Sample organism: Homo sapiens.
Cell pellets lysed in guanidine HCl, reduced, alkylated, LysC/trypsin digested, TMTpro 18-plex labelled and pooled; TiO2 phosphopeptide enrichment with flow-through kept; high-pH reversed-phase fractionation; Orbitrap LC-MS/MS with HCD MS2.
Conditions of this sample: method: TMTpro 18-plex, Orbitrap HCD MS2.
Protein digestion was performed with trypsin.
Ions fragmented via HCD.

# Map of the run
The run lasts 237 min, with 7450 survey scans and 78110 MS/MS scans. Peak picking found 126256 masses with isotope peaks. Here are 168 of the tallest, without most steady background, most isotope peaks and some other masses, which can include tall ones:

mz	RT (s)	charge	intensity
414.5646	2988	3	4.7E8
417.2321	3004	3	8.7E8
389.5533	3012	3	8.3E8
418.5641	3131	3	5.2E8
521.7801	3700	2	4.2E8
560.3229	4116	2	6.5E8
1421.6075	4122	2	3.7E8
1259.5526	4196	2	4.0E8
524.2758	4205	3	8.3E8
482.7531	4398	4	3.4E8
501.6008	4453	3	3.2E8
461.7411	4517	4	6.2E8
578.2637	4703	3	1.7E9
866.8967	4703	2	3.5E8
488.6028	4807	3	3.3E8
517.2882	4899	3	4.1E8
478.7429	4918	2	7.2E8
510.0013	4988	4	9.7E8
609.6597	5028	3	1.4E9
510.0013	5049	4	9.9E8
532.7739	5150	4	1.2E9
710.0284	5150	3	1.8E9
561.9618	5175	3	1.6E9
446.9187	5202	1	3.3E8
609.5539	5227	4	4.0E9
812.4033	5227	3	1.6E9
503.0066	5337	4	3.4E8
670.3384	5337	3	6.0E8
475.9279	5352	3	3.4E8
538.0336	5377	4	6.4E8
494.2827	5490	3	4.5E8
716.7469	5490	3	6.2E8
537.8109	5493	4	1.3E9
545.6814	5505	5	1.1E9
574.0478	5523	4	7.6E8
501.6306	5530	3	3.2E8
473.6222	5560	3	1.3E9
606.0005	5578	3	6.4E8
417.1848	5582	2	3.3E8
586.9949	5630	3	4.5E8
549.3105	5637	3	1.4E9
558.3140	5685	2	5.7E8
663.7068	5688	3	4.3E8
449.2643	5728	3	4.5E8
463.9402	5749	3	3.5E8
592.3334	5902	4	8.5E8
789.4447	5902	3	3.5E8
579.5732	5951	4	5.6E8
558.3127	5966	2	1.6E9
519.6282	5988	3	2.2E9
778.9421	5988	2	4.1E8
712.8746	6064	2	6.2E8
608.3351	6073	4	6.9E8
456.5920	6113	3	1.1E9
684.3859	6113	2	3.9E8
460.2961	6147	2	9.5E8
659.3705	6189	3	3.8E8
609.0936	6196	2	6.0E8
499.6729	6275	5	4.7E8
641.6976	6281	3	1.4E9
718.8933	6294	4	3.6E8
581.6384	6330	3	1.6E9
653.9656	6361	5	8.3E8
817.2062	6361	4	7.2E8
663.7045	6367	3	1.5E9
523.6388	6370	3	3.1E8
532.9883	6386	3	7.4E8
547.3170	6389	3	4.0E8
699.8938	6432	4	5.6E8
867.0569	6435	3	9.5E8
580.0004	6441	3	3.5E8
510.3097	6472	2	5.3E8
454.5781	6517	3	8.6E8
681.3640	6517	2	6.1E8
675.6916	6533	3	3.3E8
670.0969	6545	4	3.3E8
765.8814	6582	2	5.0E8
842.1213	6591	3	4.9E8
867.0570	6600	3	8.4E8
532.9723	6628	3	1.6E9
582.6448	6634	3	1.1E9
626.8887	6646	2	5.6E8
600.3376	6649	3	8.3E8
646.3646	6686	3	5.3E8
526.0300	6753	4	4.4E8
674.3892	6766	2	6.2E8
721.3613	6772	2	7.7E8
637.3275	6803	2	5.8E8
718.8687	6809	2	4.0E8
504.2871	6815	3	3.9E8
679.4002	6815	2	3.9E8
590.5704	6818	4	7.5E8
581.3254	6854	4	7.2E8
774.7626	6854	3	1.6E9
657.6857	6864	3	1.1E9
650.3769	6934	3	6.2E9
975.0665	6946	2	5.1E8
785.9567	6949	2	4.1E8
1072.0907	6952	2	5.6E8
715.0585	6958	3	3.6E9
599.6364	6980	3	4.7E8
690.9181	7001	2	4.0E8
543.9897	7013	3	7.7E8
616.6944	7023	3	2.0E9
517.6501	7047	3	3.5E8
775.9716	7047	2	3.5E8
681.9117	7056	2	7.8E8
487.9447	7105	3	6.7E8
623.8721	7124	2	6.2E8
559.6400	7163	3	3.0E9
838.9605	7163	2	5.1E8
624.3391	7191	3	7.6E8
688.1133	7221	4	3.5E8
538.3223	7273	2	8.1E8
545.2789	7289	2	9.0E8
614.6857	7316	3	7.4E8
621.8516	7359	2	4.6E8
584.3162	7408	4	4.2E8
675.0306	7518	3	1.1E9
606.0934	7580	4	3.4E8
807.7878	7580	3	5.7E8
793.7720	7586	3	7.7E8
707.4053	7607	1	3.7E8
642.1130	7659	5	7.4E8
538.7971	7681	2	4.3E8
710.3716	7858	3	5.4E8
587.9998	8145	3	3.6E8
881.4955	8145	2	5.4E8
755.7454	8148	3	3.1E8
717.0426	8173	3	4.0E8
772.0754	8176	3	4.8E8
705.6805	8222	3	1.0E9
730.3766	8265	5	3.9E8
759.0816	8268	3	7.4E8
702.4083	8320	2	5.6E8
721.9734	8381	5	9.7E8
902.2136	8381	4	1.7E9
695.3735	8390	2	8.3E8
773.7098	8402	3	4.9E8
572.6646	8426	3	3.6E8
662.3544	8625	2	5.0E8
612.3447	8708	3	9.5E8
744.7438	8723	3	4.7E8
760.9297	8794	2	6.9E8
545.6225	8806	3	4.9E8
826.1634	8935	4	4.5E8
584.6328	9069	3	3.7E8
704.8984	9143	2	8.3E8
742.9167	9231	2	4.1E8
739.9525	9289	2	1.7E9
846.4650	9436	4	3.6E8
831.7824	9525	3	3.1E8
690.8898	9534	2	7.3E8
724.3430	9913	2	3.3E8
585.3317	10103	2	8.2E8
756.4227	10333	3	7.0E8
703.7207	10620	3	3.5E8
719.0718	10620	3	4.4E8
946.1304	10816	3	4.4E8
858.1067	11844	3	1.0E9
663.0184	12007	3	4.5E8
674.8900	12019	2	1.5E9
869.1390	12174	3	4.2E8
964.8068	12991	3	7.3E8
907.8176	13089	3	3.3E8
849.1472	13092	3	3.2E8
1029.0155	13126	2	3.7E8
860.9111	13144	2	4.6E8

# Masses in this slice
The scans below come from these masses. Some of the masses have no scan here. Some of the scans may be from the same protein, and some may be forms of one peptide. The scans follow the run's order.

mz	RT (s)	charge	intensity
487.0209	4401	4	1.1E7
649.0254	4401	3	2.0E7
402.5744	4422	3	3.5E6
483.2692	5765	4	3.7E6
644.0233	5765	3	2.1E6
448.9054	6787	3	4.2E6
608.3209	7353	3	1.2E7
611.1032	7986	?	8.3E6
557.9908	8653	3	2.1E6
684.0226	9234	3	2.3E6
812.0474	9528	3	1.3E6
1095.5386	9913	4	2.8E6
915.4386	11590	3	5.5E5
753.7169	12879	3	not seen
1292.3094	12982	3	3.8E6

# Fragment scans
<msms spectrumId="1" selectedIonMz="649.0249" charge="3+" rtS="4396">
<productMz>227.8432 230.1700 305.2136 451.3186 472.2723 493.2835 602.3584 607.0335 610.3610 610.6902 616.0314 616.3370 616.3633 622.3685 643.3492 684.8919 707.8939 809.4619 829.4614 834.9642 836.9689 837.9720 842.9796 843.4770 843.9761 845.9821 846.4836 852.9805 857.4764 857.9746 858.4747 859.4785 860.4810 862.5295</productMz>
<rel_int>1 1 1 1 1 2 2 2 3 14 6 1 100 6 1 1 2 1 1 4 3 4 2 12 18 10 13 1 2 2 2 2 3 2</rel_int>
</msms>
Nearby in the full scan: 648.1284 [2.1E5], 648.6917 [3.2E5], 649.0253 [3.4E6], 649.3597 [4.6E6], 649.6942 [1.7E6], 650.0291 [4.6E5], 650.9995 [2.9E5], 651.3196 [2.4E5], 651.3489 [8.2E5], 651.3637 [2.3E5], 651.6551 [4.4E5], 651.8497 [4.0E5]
Plausible peptides:
1) (tmtpro)-S(ph)RGQNRPTNVK(tmtpro) | 0.90
Peak labels: 451.3186 [y1]; 862.5295 [y5]; 622.3685 [y8-NH3(2+)]; 829.4614 [b5-H3PO4]; 493.2835 [b6-H3PO4(2+)]; 616.3633 [parent-H3PO4(3+)]; 643.3492 [parent-NH3(3+)]; 305.2136 [whole tag]

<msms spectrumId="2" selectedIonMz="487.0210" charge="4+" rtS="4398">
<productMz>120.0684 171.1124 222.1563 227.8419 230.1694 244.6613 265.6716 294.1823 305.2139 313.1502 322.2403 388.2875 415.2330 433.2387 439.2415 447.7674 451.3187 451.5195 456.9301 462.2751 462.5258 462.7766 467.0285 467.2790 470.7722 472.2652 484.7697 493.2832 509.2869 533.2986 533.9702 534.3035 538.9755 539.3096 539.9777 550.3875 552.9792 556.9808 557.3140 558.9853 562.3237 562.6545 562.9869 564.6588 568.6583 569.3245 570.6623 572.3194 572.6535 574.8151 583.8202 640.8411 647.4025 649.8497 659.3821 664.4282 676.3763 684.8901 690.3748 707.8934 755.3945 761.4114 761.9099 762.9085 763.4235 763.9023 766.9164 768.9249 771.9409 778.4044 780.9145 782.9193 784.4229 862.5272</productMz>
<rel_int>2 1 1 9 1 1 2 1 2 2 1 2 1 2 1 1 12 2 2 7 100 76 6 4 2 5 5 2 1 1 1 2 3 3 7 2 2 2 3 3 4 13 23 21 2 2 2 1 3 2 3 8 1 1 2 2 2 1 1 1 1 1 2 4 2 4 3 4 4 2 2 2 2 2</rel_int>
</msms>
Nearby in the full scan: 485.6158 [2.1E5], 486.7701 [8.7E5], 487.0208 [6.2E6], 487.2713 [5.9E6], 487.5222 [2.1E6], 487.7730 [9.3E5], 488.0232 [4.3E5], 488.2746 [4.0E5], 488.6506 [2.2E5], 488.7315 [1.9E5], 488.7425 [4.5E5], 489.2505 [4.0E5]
Plausible peptides:
1) (tmtpro)-S(ph)RGQNRPTNVK(tmtpro) | 0.99
Peak labels: 451.3187 [y1]; 550.3875 [y2]; 664.4282 [y3]; 862.5272 [y5]; 659.3821 [y9(2+)]; 647.4025 [y3-NH3]; 265.6716 [b2-H3PO4(2+)]; 294.1823 [b3-H3PO4(2+)]; 415.2330 [b5-H3PO4(2+)]; 493.2832 [b6-H3PO4(2+)]; 462.5258 [parent-H3PO4(4+)]; 313.1502 [PTN internal]; 305.2139 [whole tag]; 462.7766 [parent-H3PO4(4+)+i]

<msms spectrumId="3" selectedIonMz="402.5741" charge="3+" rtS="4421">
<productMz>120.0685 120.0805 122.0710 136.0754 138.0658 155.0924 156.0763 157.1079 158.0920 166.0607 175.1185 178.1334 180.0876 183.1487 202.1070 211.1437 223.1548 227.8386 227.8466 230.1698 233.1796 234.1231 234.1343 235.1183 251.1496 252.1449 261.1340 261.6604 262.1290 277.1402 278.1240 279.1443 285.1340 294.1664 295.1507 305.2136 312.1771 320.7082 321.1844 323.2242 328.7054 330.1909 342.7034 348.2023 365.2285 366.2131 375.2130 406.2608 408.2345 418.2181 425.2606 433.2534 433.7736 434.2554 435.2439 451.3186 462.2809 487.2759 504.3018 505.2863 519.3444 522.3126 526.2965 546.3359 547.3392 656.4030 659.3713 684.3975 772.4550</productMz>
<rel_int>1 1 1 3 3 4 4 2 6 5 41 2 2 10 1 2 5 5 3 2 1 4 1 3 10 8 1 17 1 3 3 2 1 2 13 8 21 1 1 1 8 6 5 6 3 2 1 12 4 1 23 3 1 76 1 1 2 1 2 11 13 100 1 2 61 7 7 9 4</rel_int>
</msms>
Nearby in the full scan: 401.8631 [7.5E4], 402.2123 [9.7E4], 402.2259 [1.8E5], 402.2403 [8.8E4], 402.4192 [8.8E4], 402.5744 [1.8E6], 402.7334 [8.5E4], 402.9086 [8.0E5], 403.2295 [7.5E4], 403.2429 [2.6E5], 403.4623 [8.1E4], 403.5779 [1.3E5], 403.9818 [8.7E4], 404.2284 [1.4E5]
Plausible peptides:
1) (tmtpro)-ELHPLHR | 0.99
Peak labels: 175.1185 [y1]; 312.1771 [y2]; 425.2606 [y3]; 522.3126 [y4]; 261.6604 [y4(2+)]; 659.3713 [y5]; 330.1909 [y5(2+)]; 772.4550 [y6]; 434.2554 [b1]; 547.3392 [b2]; 684.3975 [b3]; 342.7034 [b3(2+)]; 157.1079 [y1-H2O]; 158.0920 [y1-NH3]; 294.1664 [y2-H2O]; 295.1507 [y2-NH3]; 408.2345 [y3-NH3]; 504.3018 [y4-H2O]; 505.2863 [y4-NH3]; 406.2608 [a1]; 519.3444 [a2]; 656.4030 [a3]; 183.1487 [PL-CO internal]; 211.1437 [PL internal]; 223.1548 [LH-CO internal]; 235.1183 [HP internal]; 251.1496 [LH internal]; 348.2023 [LHP internal]; 305.2136 [whole tag]

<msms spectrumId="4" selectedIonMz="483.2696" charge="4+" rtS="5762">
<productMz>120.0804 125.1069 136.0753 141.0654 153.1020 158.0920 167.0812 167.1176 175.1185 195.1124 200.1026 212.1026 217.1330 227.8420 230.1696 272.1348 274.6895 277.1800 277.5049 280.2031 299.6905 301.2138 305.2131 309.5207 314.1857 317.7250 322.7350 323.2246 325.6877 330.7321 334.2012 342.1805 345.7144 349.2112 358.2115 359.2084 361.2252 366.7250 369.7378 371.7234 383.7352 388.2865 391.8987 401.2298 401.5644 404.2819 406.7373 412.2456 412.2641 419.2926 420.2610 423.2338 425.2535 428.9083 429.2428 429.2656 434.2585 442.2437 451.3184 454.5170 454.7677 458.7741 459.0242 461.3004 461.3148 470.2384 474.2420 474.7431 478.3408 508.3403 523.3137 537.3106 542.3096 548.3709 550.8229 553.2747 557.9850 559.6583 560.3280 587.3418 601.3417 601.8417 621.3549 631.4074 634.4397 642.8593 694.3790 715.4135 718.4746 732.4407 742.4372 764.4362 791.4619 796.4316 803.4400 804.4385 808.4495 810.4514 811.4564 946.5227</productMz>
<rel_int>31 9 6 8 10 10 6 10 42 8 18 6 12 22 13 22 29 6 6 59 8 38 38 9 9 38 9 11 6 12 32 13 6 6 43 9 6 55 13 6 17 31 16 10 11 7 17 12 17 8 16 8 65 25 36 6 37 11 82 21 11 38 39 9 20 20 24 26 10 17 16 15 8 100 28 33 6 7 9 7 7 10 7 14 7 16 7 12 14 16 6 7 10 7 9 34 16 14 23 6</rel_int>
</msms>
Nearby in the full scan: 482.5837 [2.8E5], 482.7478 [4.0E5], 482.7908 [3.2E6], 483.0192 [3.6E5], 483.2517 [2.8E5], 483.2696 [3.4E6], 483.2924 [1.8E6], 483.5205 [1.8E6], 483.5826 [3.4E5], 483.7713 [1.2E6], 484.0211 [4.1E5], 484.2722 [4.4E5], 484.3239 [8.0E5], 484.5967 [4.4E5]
Plausible peptides:
1) (tmtpro)-RRDPPFQT(ph)PK(tmtpro) | 0.99
Peak labels: 451.3184 [y1]; 548.3709 [y2]; 274.6895 [y2(2+)]; 461.3148 [b1]; 732.4407 [b3]; 366.7250 [b3(2+)]; 309.5207 [b5(3+)]; 537.3106 [b6(2+)]; 601.3417 [b7(2+)]; 401.2298 [b7(3+)]; 631.4074 [y3-H3PO4]; 550.8229 [y7-H3PO4(2+)]; 715.4135 [b3-NH3]; 358.2115 [b3-NH3(2+)]; 406.7373 [b4-NH3(2+)]; 454.7677 [b5-H2O(2+)]; 642.8593 [b8-H3PO4(2+)]; 458.7741 [parent-H3PO4(4+)]; 342.1805 [PPF internal]; 470.2384 [PPFQ internal]; 120.0804 [immonium F]; 305.2131 [whole tag]; 401.5644 [b7(3+)+i]; 459.0242 [parent-H3PO4(4+)+i]

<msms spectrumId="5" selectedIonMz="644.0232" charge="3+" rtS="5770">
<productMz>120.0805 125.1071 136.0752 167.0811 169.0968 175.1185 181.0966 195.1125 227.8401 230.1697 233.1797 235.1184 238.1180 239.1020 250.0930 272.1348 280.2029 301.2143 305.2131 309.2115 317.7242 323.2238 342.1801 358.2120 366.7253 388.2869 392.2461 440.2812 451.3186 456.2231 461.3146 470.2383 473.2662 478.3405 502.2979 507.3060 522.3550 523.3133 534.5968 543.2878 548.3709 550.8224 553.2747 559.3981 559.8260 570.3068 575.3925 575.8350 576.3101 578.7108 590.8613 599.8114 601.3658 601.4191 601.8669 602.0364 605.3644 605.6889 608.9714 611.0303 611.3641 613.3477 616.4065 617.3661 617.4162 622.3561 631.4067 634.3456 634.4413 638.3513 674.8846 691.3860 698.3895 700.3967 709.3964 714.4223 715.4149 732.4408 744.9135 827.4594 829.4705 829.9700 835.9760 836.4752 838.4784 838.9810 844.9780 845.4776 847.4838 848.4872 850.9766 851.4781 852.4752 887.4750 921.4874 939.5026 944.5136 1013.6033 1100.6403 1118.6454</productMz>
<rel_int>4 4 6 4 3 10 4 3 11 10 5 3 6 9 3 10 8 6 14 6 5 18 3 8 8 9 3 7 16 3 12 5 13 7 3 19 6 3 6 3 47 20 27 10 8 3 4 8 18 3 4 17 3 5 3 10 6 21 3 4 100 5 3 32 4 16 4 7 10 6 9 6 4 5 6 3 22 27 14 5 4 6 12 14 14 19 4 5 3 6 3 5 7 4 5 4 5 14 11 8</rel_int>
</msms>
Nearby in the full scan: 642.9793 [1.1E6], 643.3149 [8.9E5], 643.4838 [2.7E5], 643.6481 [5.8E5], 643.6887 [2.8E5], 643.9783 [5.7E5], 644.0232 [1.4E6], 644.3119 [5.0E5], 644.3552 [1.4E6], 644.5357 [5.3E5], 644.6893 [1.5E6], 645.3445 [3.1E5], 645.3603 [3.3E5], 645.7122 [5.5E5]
Same neutral mass as scan 4, in a different charge state and at about the same time. The peaks in common include that scan's b1, b3, b3(2+), y1 and y2.
Plausible peptides:
1) (tmtpro)-RRDPPFQT(ph)PK(tmtpro) | 0.99
Peak labels: 451.3186 [y1]; 548.3709 [y2]; 599.8114 [y7(2+)]; 461.3146 [b1]; 617.4162 [b2]; 309.2115 [b2(2+)]; 732.4408 [b3]; 366.7253 [b3(2+)]; 631.4067 [y3-H3PO4]; 502.2979 [y6-H3PO4(2+)]; 1100.6403 [y7-H3PO4]; 550.8224 [y7-H3PO4(2+)]; 715.4149 [b3-NH3]; 358.2120 [b3-NH3(2+)]; 691.3860 [b9-H3PO4(2+)]; 611.3641 [parent-H3PO4(3+)]; 638.3513 [parent-NH3(3+)]; 342.1801 [PPF internal]; 470.2383 [PPFQ internal]; 120.0805 [immonium F]; 305.2131 [whole tag]

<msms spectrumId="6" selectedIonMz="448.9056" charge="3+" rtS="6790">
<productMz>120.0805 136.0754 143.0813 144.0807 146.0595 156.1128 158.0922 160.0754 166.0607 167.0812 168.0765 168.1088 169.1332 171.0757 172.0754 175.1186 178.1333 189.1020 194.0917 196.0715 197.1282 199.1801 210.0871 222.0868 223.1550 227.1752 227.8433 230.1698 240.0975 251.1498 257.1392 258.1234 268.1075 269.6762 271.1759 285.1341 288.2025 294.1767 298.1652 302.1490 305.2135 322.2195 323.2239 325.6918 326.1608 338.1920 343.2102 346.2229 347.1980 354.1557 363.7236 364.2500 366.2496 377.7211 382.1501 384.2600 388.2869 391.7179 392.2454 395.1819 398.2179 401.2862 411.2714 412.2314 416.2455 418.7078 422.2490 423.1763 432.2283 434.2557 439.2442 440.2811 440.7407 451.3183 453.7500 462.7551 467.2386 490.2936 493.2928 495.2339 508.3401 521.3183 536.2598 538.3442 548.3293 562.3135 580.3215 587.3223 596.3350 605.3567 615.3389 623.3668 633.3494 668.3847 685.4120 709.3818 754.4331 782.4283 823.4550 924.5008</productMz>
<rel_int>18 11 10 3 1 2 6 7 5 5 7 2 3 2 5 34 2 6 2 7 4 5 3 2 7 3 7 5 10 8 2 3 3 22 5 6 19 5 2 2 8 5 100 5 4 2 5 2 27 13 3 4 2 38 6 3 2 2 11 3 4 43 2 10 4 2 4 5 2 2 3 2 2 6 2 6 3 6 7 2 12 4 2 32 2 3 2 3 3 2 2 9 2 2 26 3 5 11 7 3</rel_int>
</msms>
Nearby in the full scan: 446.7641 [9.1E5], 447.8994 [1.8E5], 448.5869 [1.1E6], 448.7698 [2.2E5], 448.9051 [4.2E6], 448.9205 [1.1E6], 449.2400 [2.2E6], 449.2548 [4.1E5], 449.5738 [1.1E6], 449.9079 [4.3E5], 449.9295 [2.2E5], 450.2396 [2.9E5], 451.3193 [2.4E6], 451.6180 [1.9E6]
Plausible peptides:
1) (tmtpro)-TSS(ph)FHLLR | 0.95
Peak labels: 175.1186 [y1]; 288.2025 [y2]; 401.2862 [y3]; 538.3442 [y4]; 269.6762 [y4(2+)]; 685.4120 [y5]; 343.2102 [y5(2+)]; 493.2928 [b2]; 158.0922 [y1-NH3]; 271.1759 [y2-NH3]; 384.2600 [y3-NH3]; 521.3183 [y4-NH3]; 668.3847 [y5-NH3]; 754.4331 [y6-H3PO4]; 377.7211 [y6-H3PO4(2+)]; 562.3135 [b3-H3PO4]; 709.3818 [b4-H3PO4]; 416.2455 [parent-H3PO4(3+)]; 398.2179 [FHL internal]; 120.0805 [immonium F]; 305.2135 [whole tag]

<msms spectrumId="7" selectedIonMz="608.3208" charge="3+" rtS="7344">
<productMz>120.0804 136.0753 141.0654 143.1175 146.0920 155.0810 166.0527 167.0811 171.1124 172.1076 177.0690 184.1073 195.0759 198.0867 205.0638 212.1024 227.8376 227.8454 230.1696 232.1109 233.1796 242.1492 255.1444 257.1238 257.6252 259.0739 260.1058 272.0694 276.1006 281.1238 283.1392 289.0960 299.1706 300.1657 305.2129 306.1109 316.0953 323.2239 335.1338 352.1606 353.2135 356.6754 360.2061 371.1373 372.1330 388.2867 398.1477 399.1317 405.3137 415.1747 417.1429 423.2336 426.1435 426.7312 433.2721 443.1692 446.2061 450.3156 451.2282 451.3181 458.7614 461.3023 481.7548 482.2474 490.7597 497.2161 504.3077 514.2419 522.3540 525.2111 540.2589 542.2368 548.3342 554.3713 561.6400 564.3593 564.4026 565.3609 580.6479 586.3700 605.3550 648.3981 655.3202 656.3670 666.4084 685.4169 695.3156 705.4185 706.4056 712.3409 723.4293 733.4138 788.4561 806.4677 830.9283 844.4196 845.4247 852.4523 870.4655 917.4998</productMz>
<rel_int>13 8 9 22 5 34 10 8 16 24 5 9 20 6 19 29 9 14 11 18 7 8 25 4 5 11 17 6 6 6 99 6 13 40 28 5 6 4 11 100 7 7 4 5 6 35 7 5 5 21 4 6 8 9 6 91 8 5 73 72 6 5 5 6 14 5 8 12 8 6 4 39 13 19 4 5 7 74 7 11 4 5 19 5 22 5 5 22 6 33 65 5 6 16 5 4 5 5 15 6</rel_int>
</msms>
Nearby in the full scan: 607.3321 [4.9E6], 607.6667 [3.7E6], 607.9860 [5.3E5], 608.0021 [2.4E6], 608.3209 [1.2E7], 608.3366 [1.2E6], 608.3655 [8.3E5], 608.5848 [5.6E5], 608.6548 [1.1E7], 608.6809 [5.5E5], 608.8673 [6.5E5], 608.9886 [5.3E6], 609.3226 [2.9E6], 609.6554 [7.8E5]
Plausible peptides: no reliable match

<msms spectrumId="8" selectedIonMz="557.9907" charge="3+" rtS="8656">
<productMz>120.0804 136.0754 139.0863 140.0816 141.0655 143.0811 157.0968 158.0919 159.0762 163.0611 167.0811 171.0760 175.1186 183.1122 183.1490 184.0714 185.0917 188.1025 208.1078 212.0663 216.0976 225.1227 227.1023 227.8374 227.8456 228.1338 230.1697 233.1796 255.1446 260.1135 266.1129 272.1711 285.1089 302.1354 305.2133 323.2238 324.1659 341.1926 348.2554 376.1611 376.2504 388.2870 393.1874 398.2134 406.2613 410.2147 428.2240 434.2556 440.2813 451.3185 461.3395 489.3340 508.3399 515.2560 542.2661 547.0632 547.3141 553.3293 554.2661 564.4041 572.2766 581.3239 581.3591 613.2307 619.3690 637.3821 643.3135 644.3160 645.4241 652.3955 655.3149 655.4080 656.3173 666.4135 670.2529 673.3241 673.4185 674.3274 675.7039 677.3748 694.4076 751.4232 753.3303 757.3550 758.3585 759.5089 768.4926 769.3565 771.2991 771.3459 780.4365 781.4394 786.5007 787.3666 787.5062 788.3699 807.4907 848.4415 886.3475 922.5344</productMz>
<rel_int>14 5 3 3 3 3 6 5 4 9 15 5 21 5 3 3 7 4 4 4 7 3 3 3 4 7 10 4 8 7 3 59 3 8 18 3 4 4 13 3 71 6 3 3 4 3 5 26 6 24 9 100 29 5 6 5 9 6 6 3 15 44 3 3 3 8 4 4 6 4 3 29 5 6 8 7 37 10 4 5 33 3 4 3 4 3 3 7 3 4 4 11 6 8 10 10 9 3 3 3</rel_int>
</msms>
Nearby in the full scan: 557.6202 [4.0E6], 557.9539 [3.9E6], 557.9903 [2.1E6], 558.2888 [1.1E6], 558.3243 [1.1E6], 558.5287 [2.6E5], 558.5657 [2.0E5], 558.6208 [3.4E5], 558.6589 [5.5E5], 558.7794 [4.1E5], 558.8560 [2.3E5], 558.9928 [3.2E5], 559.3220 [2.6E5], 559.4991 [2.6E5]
Plausible peptides:
1) (tmtpro)-EFILNNEGK(tmtpro) | 0.99
Peak labels: 451.3185 [y1]; 508.3399 [y2]; 637.3821 [y3]; 751.4232 [y4]; 434.2556 [b1]; 581.3239 [b2]; 694.4076 [b3]; 807.4907 [b4]; 619.3690 [y3-H2O]; 848.4415 [y5-NH3]; 406.2613 [a1]; 553.3293 [a2]; 666.4135 [a3]; 120.0804 [immonium F]; 305.2133 [whole tag]

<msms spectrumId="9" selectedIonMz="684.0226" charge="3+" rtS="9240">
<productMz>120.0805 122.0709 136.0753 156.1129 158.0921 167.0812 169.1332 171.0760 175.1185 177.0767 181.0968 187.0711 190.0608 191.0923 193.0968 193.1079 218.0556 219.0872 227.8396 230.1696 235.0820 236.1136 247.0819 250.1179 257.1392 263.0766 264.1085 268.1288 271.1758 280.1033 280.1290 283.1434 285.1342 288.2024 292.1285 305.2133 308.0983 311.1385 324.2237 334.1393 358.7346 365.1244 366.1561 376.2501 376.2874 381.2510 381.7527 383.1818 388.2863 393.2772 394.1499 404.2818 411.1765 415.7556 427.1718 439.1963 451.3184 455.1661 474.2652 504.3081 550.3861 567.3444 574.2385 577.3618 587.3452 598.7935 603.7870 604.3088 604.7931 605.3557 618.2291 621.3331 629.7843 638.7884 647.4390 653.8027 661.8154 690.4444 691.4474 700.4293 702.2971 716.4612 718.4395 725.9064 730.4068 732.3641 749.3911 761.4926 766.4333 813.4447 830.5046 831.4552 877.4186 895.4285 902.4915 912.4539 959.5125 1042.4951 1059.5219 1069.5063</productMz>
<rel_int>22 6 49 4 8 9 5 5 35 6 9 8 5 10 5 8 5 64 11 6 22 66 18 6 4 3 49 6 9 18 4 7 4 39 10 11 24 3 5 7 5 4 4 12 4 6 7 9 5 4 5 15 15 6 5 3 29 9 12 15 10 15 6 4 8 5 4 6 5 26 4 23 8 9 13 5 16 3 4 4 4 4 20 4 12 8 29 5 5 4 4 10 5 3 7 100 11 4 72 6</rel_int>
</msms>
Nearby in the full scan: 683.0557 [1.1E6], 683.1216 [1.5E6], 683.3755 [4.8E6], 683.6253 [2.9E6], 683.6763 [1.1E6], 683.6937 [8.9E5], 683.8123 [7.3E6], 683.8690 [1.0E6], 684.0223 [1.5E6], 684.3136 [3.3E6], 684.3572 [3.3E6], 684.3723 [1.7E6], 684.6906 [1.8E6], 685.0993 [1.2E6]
Plausible peptides:
1) (tmtpro)-VYYTAGYNS(ph)PVK(tmtpro) | 0.99
Peak labels: 451.3184 [y1]; 550.3861 [y2]; 647.4390 [y3]; 324.2237 [y3(2+)]; 404.2818 [b1]; 567.3444 [b2]; 730.4068 [b3]; 831.4552 [b4]; 902.4915 [b5]; 959.5125 [b6]; 716.4612 [y4-H3PO4]; 358.7346 [y4-H3PO4(2+)]; 830.5046 [y5-H3PO4]; 415.7556 [y5-H3PO4(2+)]; 813.4447 [b4-H2O]; 376.2874 [a1]; 136.0753 [immonium Y]; 305.2133 [whole tag]

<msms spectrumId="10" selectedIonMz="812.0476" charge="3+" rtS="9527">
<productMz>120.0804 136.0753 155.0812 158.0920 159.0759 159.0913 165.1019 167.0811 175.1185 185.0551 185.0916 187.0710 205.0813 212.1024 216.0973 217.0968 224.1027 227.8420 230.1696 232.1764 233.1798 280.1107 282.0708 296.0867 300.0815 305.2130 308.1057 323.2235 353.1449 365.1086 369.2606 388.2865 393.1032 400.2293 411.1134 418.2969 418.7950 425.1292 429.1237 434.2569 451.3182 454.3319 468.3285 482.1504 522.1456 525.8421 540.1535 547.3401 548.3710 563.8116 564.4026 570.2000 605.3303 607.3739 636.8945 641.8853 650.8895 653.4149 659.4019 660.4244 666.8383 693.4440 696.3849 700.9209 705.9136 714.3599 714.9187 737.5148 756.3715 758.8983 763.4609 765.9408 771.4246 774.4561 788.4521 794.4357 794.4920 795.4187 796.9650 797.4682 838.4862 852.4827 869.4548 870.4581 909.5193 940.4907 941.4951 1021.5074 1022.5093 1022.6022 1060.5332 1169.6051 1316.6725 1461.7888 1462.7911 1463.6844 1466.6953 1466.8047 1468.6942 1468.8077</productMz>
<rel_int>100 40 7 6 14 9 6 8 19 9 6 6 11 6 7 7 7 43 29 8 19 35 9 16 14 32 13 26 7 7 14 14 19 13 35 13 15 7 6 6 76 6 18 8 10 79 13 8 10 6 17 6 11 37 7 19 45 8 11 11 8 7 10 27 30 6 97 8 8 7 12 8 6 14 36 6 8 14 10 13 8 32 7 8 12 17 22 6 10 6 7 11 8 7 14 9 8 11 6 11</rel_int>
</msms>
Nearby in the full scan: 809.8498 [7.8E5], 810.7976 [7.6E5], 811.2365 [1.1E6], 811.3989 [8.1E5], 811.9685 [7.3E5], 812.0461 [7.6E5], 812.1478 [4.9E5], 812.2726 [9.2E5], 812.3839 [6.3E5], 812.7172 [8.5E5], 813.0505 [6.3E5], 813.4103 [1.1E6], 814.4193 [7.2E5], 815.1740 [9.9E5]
Plausible peptides:
1) (tmtpro)-K(tmtpro)VVDYSQFQES(ph)DDAD | 0.99
Peak labels: 205.0813 [y2]; 737.5148 [b1]; 369.2606 [b1(2+)]; 418.7950 [b2(2+)]; 468.3285 [b3(2+)]; 525.8421 [b4(2+)]; 607.3739 [b5(2+)]; 650.8895 [b6(2+)]; 714.9187 [b7(2+)]; 788.4521 [b8(2+)]; 852.4827 [b9(2+)]; 187.0710 [y2-H2O]; 641.8853 [b6-H2O(2+)]; 705.9136 [b7-H2O(2+)]; 120.0804 [immonium F]; 136.0753 [immonium Y]; 305.2130 [whole tag]

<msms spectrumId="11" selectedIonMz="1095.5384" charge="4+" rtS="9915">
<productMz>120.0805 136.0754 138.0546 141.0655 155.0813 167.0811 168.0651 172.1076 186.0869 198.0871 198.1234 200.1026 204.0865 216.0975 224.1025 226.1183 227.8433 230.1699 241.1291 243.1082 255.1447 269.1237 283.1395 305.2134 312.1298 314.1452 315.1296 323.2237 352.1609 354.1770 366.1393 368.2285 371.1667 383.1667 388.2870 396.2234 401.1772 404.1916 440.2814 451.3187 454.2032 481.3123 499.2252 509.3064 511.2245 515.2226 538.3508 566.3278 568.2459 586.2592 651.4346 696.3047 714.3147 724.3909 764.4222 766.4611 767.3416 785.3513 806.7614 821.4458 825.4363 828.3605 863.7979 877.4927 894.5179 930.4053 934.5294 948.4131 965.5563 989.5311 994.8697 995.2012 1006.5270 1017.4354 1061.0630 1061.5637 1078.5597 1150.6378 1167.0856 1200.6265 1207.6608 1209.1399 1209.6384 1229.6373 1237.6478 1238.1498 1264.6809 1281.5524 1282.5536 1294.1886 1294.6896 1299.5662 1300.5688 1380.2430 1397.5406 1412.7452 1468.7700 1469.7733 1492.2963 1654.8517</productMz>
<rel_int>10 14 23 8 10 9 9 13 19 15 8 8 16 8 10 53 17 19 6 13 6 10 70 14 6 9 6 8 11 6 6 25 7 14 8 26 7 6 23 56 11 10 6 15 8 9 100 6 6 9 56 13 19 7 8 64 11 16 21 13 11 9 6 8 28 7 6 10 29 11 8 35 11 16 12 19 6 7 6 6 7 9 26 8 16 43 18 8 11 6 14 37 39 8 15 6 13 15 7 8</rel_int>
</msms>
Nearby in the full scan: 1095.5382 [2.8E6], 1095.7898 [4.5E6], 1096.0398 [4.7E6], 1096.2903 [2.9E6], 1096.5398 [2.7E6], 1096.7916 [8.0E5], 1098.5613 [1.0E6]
Plausible peptides:
1) (tmtpro)-AS(ph)GAGGAGGQAYSPGQPQGLLGPQAYGQGFGGGQAQDLSK(tmtpro) | 0.55
2) (tmtpro)-ASGAGGAGGQAYS(ph)PGQPQGLLGPQAYGQGFGGGQAQDLSK(tmtpro) | 0.25
3) (tmtpro)-ASGAGGAGGQAY(ph)SPGQPQGLLGPQAYGQGFGGGQAQDLSK(tmtpro) | 0.05
Peak labels (top candidate): 451.3187 [y1]; 538.3508 [y2]; 651.4346 [y3]; 766.4611 [y4]; 894.5179 [y5]; 965.5563 [y6]; 1150.6378 [y8]; 1207.6608 [y9]; 1264.6809 [y10]; 1468.7700 [y12]; 785.3513 [b6]; 877.4927 [y5-NH3]; 767.3416 [b6-H2O]; 186.0869 [GAG internal]; 243.1082 [GGQ internal]; 283.1395 [PGQ internal]; 314.1452 [AGGQ internal]; 315.1296 [AQD internal]; 354.1770 [QPQ internal]; 396.2234 [PQGL internal]; 509.3064 [PQGLL internal]; 566.3278 [PQGLLG internal]; 120.0805 [immonium F]; 136.0754 [immonium Y]; 305.2134 [whole tag]; 1469.7733 [y12+i]

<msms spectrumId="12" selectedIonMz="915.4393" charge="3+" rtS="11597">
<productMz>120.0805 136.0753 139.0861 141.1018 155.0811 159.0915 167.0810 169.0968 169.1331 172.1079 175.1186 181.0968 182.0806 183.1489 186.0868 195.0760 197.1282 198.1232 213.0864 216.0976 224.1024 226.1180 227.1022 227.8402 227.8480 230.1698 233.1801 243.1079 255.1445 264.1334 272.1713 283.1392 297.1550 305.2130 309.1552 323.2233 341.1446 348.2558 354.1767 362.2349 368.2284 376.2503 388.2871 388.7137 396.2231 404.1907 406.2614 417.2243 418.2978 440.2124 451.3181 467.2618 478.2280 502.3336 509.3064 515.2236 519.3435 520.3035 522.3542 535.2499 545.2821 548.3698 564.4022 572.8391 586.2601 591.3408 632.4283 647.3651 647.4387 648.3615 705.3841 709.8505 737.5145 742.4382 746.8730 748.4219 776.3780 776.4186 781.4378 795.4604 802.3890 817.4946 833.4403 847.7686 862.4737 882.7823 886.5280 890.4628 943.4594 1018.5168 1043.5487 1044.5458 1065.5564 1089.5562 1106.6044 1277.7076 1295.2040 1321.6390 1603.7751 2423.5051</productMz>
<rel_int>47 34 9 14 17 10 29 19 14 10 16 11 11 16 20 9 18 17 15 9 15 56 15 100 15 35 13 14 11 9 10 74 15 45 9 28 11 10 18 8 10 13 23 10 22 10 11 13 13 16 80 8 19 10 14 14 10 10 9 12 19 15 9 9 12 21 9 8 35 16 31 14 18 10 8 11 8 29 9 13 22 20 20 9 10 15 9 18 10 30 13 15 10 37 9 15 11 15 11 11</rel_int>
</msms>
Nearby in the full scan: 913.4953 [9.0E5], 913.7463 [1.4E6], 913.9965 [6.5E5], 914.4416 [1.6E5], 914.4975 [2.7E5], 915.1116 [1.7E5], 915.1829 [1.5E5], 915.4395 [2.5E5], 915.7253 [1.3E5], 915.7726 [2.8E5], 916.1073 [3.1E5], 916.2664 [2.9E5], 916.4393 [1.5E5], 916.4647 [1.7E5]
Plausible peptides:
1) (tmtpro)-ASGAGGAGGQAYS(ph)PGQPQGLLGPQAY | 0.99
Peak labels: 182.0806 [y1]; 478.2280 [y4]; 535.2499 [y5]; 1043.5487 [y10]; 376.2503 [b1]; 520.3035 [b3]; 591.3408 [b4]; 648.3615 [b5]; 705.3841 [b6]; 776.4186 [b7]; 833.4403 [b8]; 890.4628 [b9]; 1018.5168 [b10]; 1089.5562 [b11]; 1321.6390 [b13-H3PO4]; 1603.7751 [b16-H3PO4]; 348.2558 [a1]; 748.4219 [a7]; 882.7823 [parent-H3PO4(3+)]; 186.0868 [GAG internal]; 216.0976 [SGA internal]; 243.1079 [GGQ internal]; 283.1392 [PGQ internal]; 297.1550 [PQA internal]; 354.1767 [QPQ internal]; 396.2231 [PQGL internal]; 509.3064 [PQGLL internal]; 136.0753 [immonium Y]; 305.2130 [whole tag]; 1044.5458 [y10+i]

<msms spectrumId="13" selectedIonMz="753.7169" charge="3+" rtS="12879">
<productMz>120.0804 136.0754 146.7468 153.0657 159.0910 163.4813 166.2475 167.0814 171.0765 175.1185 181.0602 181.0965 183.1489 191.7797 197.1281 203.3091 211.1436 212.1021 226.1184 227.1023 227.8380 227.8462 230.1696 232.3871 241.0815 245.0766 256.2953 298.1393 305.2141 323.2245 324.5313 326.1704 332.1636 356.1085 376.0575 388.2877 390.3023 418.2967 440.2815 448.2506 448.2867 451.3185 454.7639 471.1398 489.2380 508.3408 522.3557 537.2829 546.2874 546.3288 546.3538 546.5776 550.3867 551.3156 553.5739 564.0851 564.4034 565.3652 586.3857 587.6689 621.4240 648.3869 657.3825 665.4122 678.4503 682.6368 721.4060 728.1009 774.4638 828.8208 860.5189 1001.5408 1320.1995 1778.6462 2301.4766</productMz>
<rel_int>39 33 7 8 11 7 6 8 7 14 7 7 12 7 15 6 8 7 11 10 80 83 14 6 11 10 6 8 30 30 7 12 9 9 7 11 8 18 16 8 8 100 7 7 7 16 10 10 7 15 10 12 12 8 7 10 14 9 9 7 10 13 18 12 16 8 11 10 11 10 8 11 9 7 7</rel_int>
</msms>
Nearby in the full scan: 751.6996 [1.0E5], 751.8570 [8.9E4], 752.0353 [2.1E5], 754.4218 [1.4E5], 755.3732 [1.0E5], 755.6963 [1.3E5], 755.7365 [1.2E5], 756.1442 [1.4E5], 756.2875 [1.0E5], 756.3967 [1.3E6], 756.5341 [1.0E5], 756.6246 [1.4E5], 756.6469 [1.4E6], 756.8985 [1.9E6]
Plausible peptides: none found

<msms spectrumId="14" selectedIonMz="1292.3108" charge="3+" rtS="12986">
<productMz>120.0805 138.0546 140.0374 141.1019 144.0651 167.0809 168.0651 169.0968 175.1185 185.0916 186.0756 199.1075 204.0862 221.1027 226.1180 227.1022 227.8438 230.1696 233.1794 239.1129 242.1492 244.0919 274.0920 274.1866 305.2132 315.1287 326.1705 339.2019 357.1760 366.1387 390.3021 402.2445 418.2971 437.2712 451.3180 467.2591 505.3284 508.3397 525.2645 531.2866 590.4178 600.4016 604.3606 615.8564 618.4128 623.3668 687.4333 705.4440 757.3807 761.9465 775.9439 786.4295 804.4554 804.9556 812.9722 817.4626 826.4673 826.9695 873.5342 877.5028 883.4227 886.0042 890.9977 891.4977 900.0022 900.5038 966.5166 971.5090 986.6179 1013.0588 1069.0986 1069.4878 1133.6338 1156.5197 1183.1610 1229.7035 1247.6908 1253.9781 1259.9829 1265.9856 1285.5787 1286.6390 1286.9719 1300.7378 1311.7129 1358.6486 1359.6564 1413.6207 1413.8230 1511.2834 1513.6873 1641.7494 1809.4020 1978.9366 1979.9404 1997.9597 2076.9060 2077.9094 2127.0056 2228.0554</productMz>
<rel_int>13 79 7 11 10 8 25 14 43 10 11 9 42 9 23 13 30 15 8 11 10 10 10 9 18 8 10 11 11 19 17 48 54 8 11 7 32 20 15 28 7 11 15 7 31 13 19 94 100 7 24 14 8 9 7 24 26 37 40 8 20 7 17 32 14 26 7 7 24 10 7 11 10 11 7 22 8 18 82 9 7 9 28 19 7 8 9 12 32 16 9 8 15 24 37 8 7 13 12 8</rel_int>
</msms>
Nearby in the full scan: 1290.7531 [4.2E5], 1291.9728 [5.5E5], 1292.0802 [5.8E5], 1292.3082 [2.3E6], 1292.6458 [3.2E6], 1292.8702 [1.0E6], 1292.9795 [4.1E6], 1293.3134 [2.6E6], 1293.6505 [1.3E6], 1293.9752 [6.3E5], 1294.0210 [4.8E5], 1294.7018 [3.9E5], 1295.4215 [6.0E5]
Plausible peptides:
1) (tmtpro)-LSLSPALQDALHTFPQLQVEQSGEGS(ph)PEEGAVR | 0.99
Peak labels: 175.1185 [y1]; 274.1866 [y2]; 402.2445 [y4]; 531.2866 [y5]; 757.3807 [y7]; 2076.9060 [y19]; 418.2971 [b1]; 505.3284 [b2]; 618.4128 [b3]; 705.4440 [b4]; 873.5342 [b6]; 986.6179 [b7]; 1229.7035 [b9]; 1300.7378 [b10]; 1413.8230 [b11]; 775.9439 [b12(2+)]; 826.4673 [b13(2+)]; 900.0022 [b14(2+)]; 1069.0986 [b17(2+)]; 883.4227 [y9-H3PO4]; 1069.4878 [y11-H3PO4]; 1156.5197 [y12-H3PO4]; 1413.6207 [y14-H3PO4]; 1978.9366 [y19-H3PO4]; 600.4016 [b3-H2O]; 687.4333 [b4-H2O]; 817.4626 [b13-H2O(2+)]; 890.9977 [b14-H2O(2+)]; 390.3021 [a1]; 590.4178 [a3]; 1286.6390 [parent-NH3(3+)]; 141.1019 [PA-CO internal]; 167.0809 [SP-H2O internal]; 169.0968 [PA internal]; 185.0916 [SP internal]; 199.1075 [PE-CO internal]; 221.1027 [HT-H2O internal]; 226.1180 [PQ internal]; 227.1022 [PE internal]; 239.1129 [HT internal]; 242.1492 [LQ internal]; 244.0919 [QD internal]; 315.1287 [QDA internal]; 339.2019 [PQL internal]; 357.1760 [LQD internal]; 467.2591 [PQLQ internal]; 525.2645 [PALQD internal]; 120.0805 [immonium F]; 305.2132 [whole tag]; 826.9695 [b13(2+)+i]; 891.4977 [b14-H2O(2+)+i]; 900.5038 [b14(2+)+i]; 1286.9719 [parent-NH3(3+)+i]; 1979.9404 [y19-H3PO4+i]; 2077.9094 [y19+i]

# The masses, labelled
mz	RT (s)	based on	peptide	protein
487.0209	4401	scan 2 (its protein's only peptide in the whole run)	(tmtpro)-S(ph)RGQNRPTNVK(tmtpro)	LSM14B (rests on one peptide)
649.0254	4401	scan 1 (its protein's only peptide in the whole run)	(tmtpro)-S(ph)RGQNRPTNVK(tmtpro)	LSM14B (rests on one peptide)
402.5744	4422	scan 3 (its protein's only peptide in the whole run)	(tmtpro)-ELHPLHR	RPUSD2 (rests on one peptide)
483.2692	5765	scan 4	(tmtpro)-RRDPPFQT(ph)PK(tmtpro)	PRR12
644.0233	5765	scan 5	(tmtpro)-RRDPPFQT(ph)PK(tmtpro)	PRR12
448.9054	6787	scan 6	(tmtpro)-TSS(ph)FHLLR	PRR12
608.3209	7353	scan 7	unknown	-
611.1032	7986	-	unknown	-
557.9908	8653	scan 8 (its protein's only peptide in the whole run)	(tmtpro)-EFILNNEGK(tmtpro)	FMNL2 (rests on one peptide)
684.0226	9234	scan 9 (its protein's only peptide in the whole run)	(tmtpro)-VYYTAGYNS(ph)PVK(tmtpro)	HEBP2 (rests on one peptide)
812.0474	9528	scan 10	(tmtpro)-K(tmtpro)VVDYSQFQES(ph)DDAD	NUCKS1
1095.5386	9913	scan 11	(tmtpro)-AS(ph)GAGGAGGQAYSPGQPQGLLGPQAYGQGFGGGQAQDLSK(tmtpro) (site uncertain)	PRR12
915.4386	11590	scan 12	(tmtpro)-ASGAGGAGGQAYS(ph)PGQPQGLLGPQAY	PRR12
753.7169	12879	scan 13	unknown	-
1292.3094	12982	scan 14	(tmtpro)-LSLSPALQDALHTFPQLQVEQSGEGS(ph)PEEGAVR	PRR12

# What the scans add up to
- Scans 4, 5, 6, 11, 12 and 14: 5 peptides of Proline-rich protein 12 (PRR12, Q9ULL5). These scans cover residues 432-471, 1075-1092 and 1900-1932 of its 2036 residues.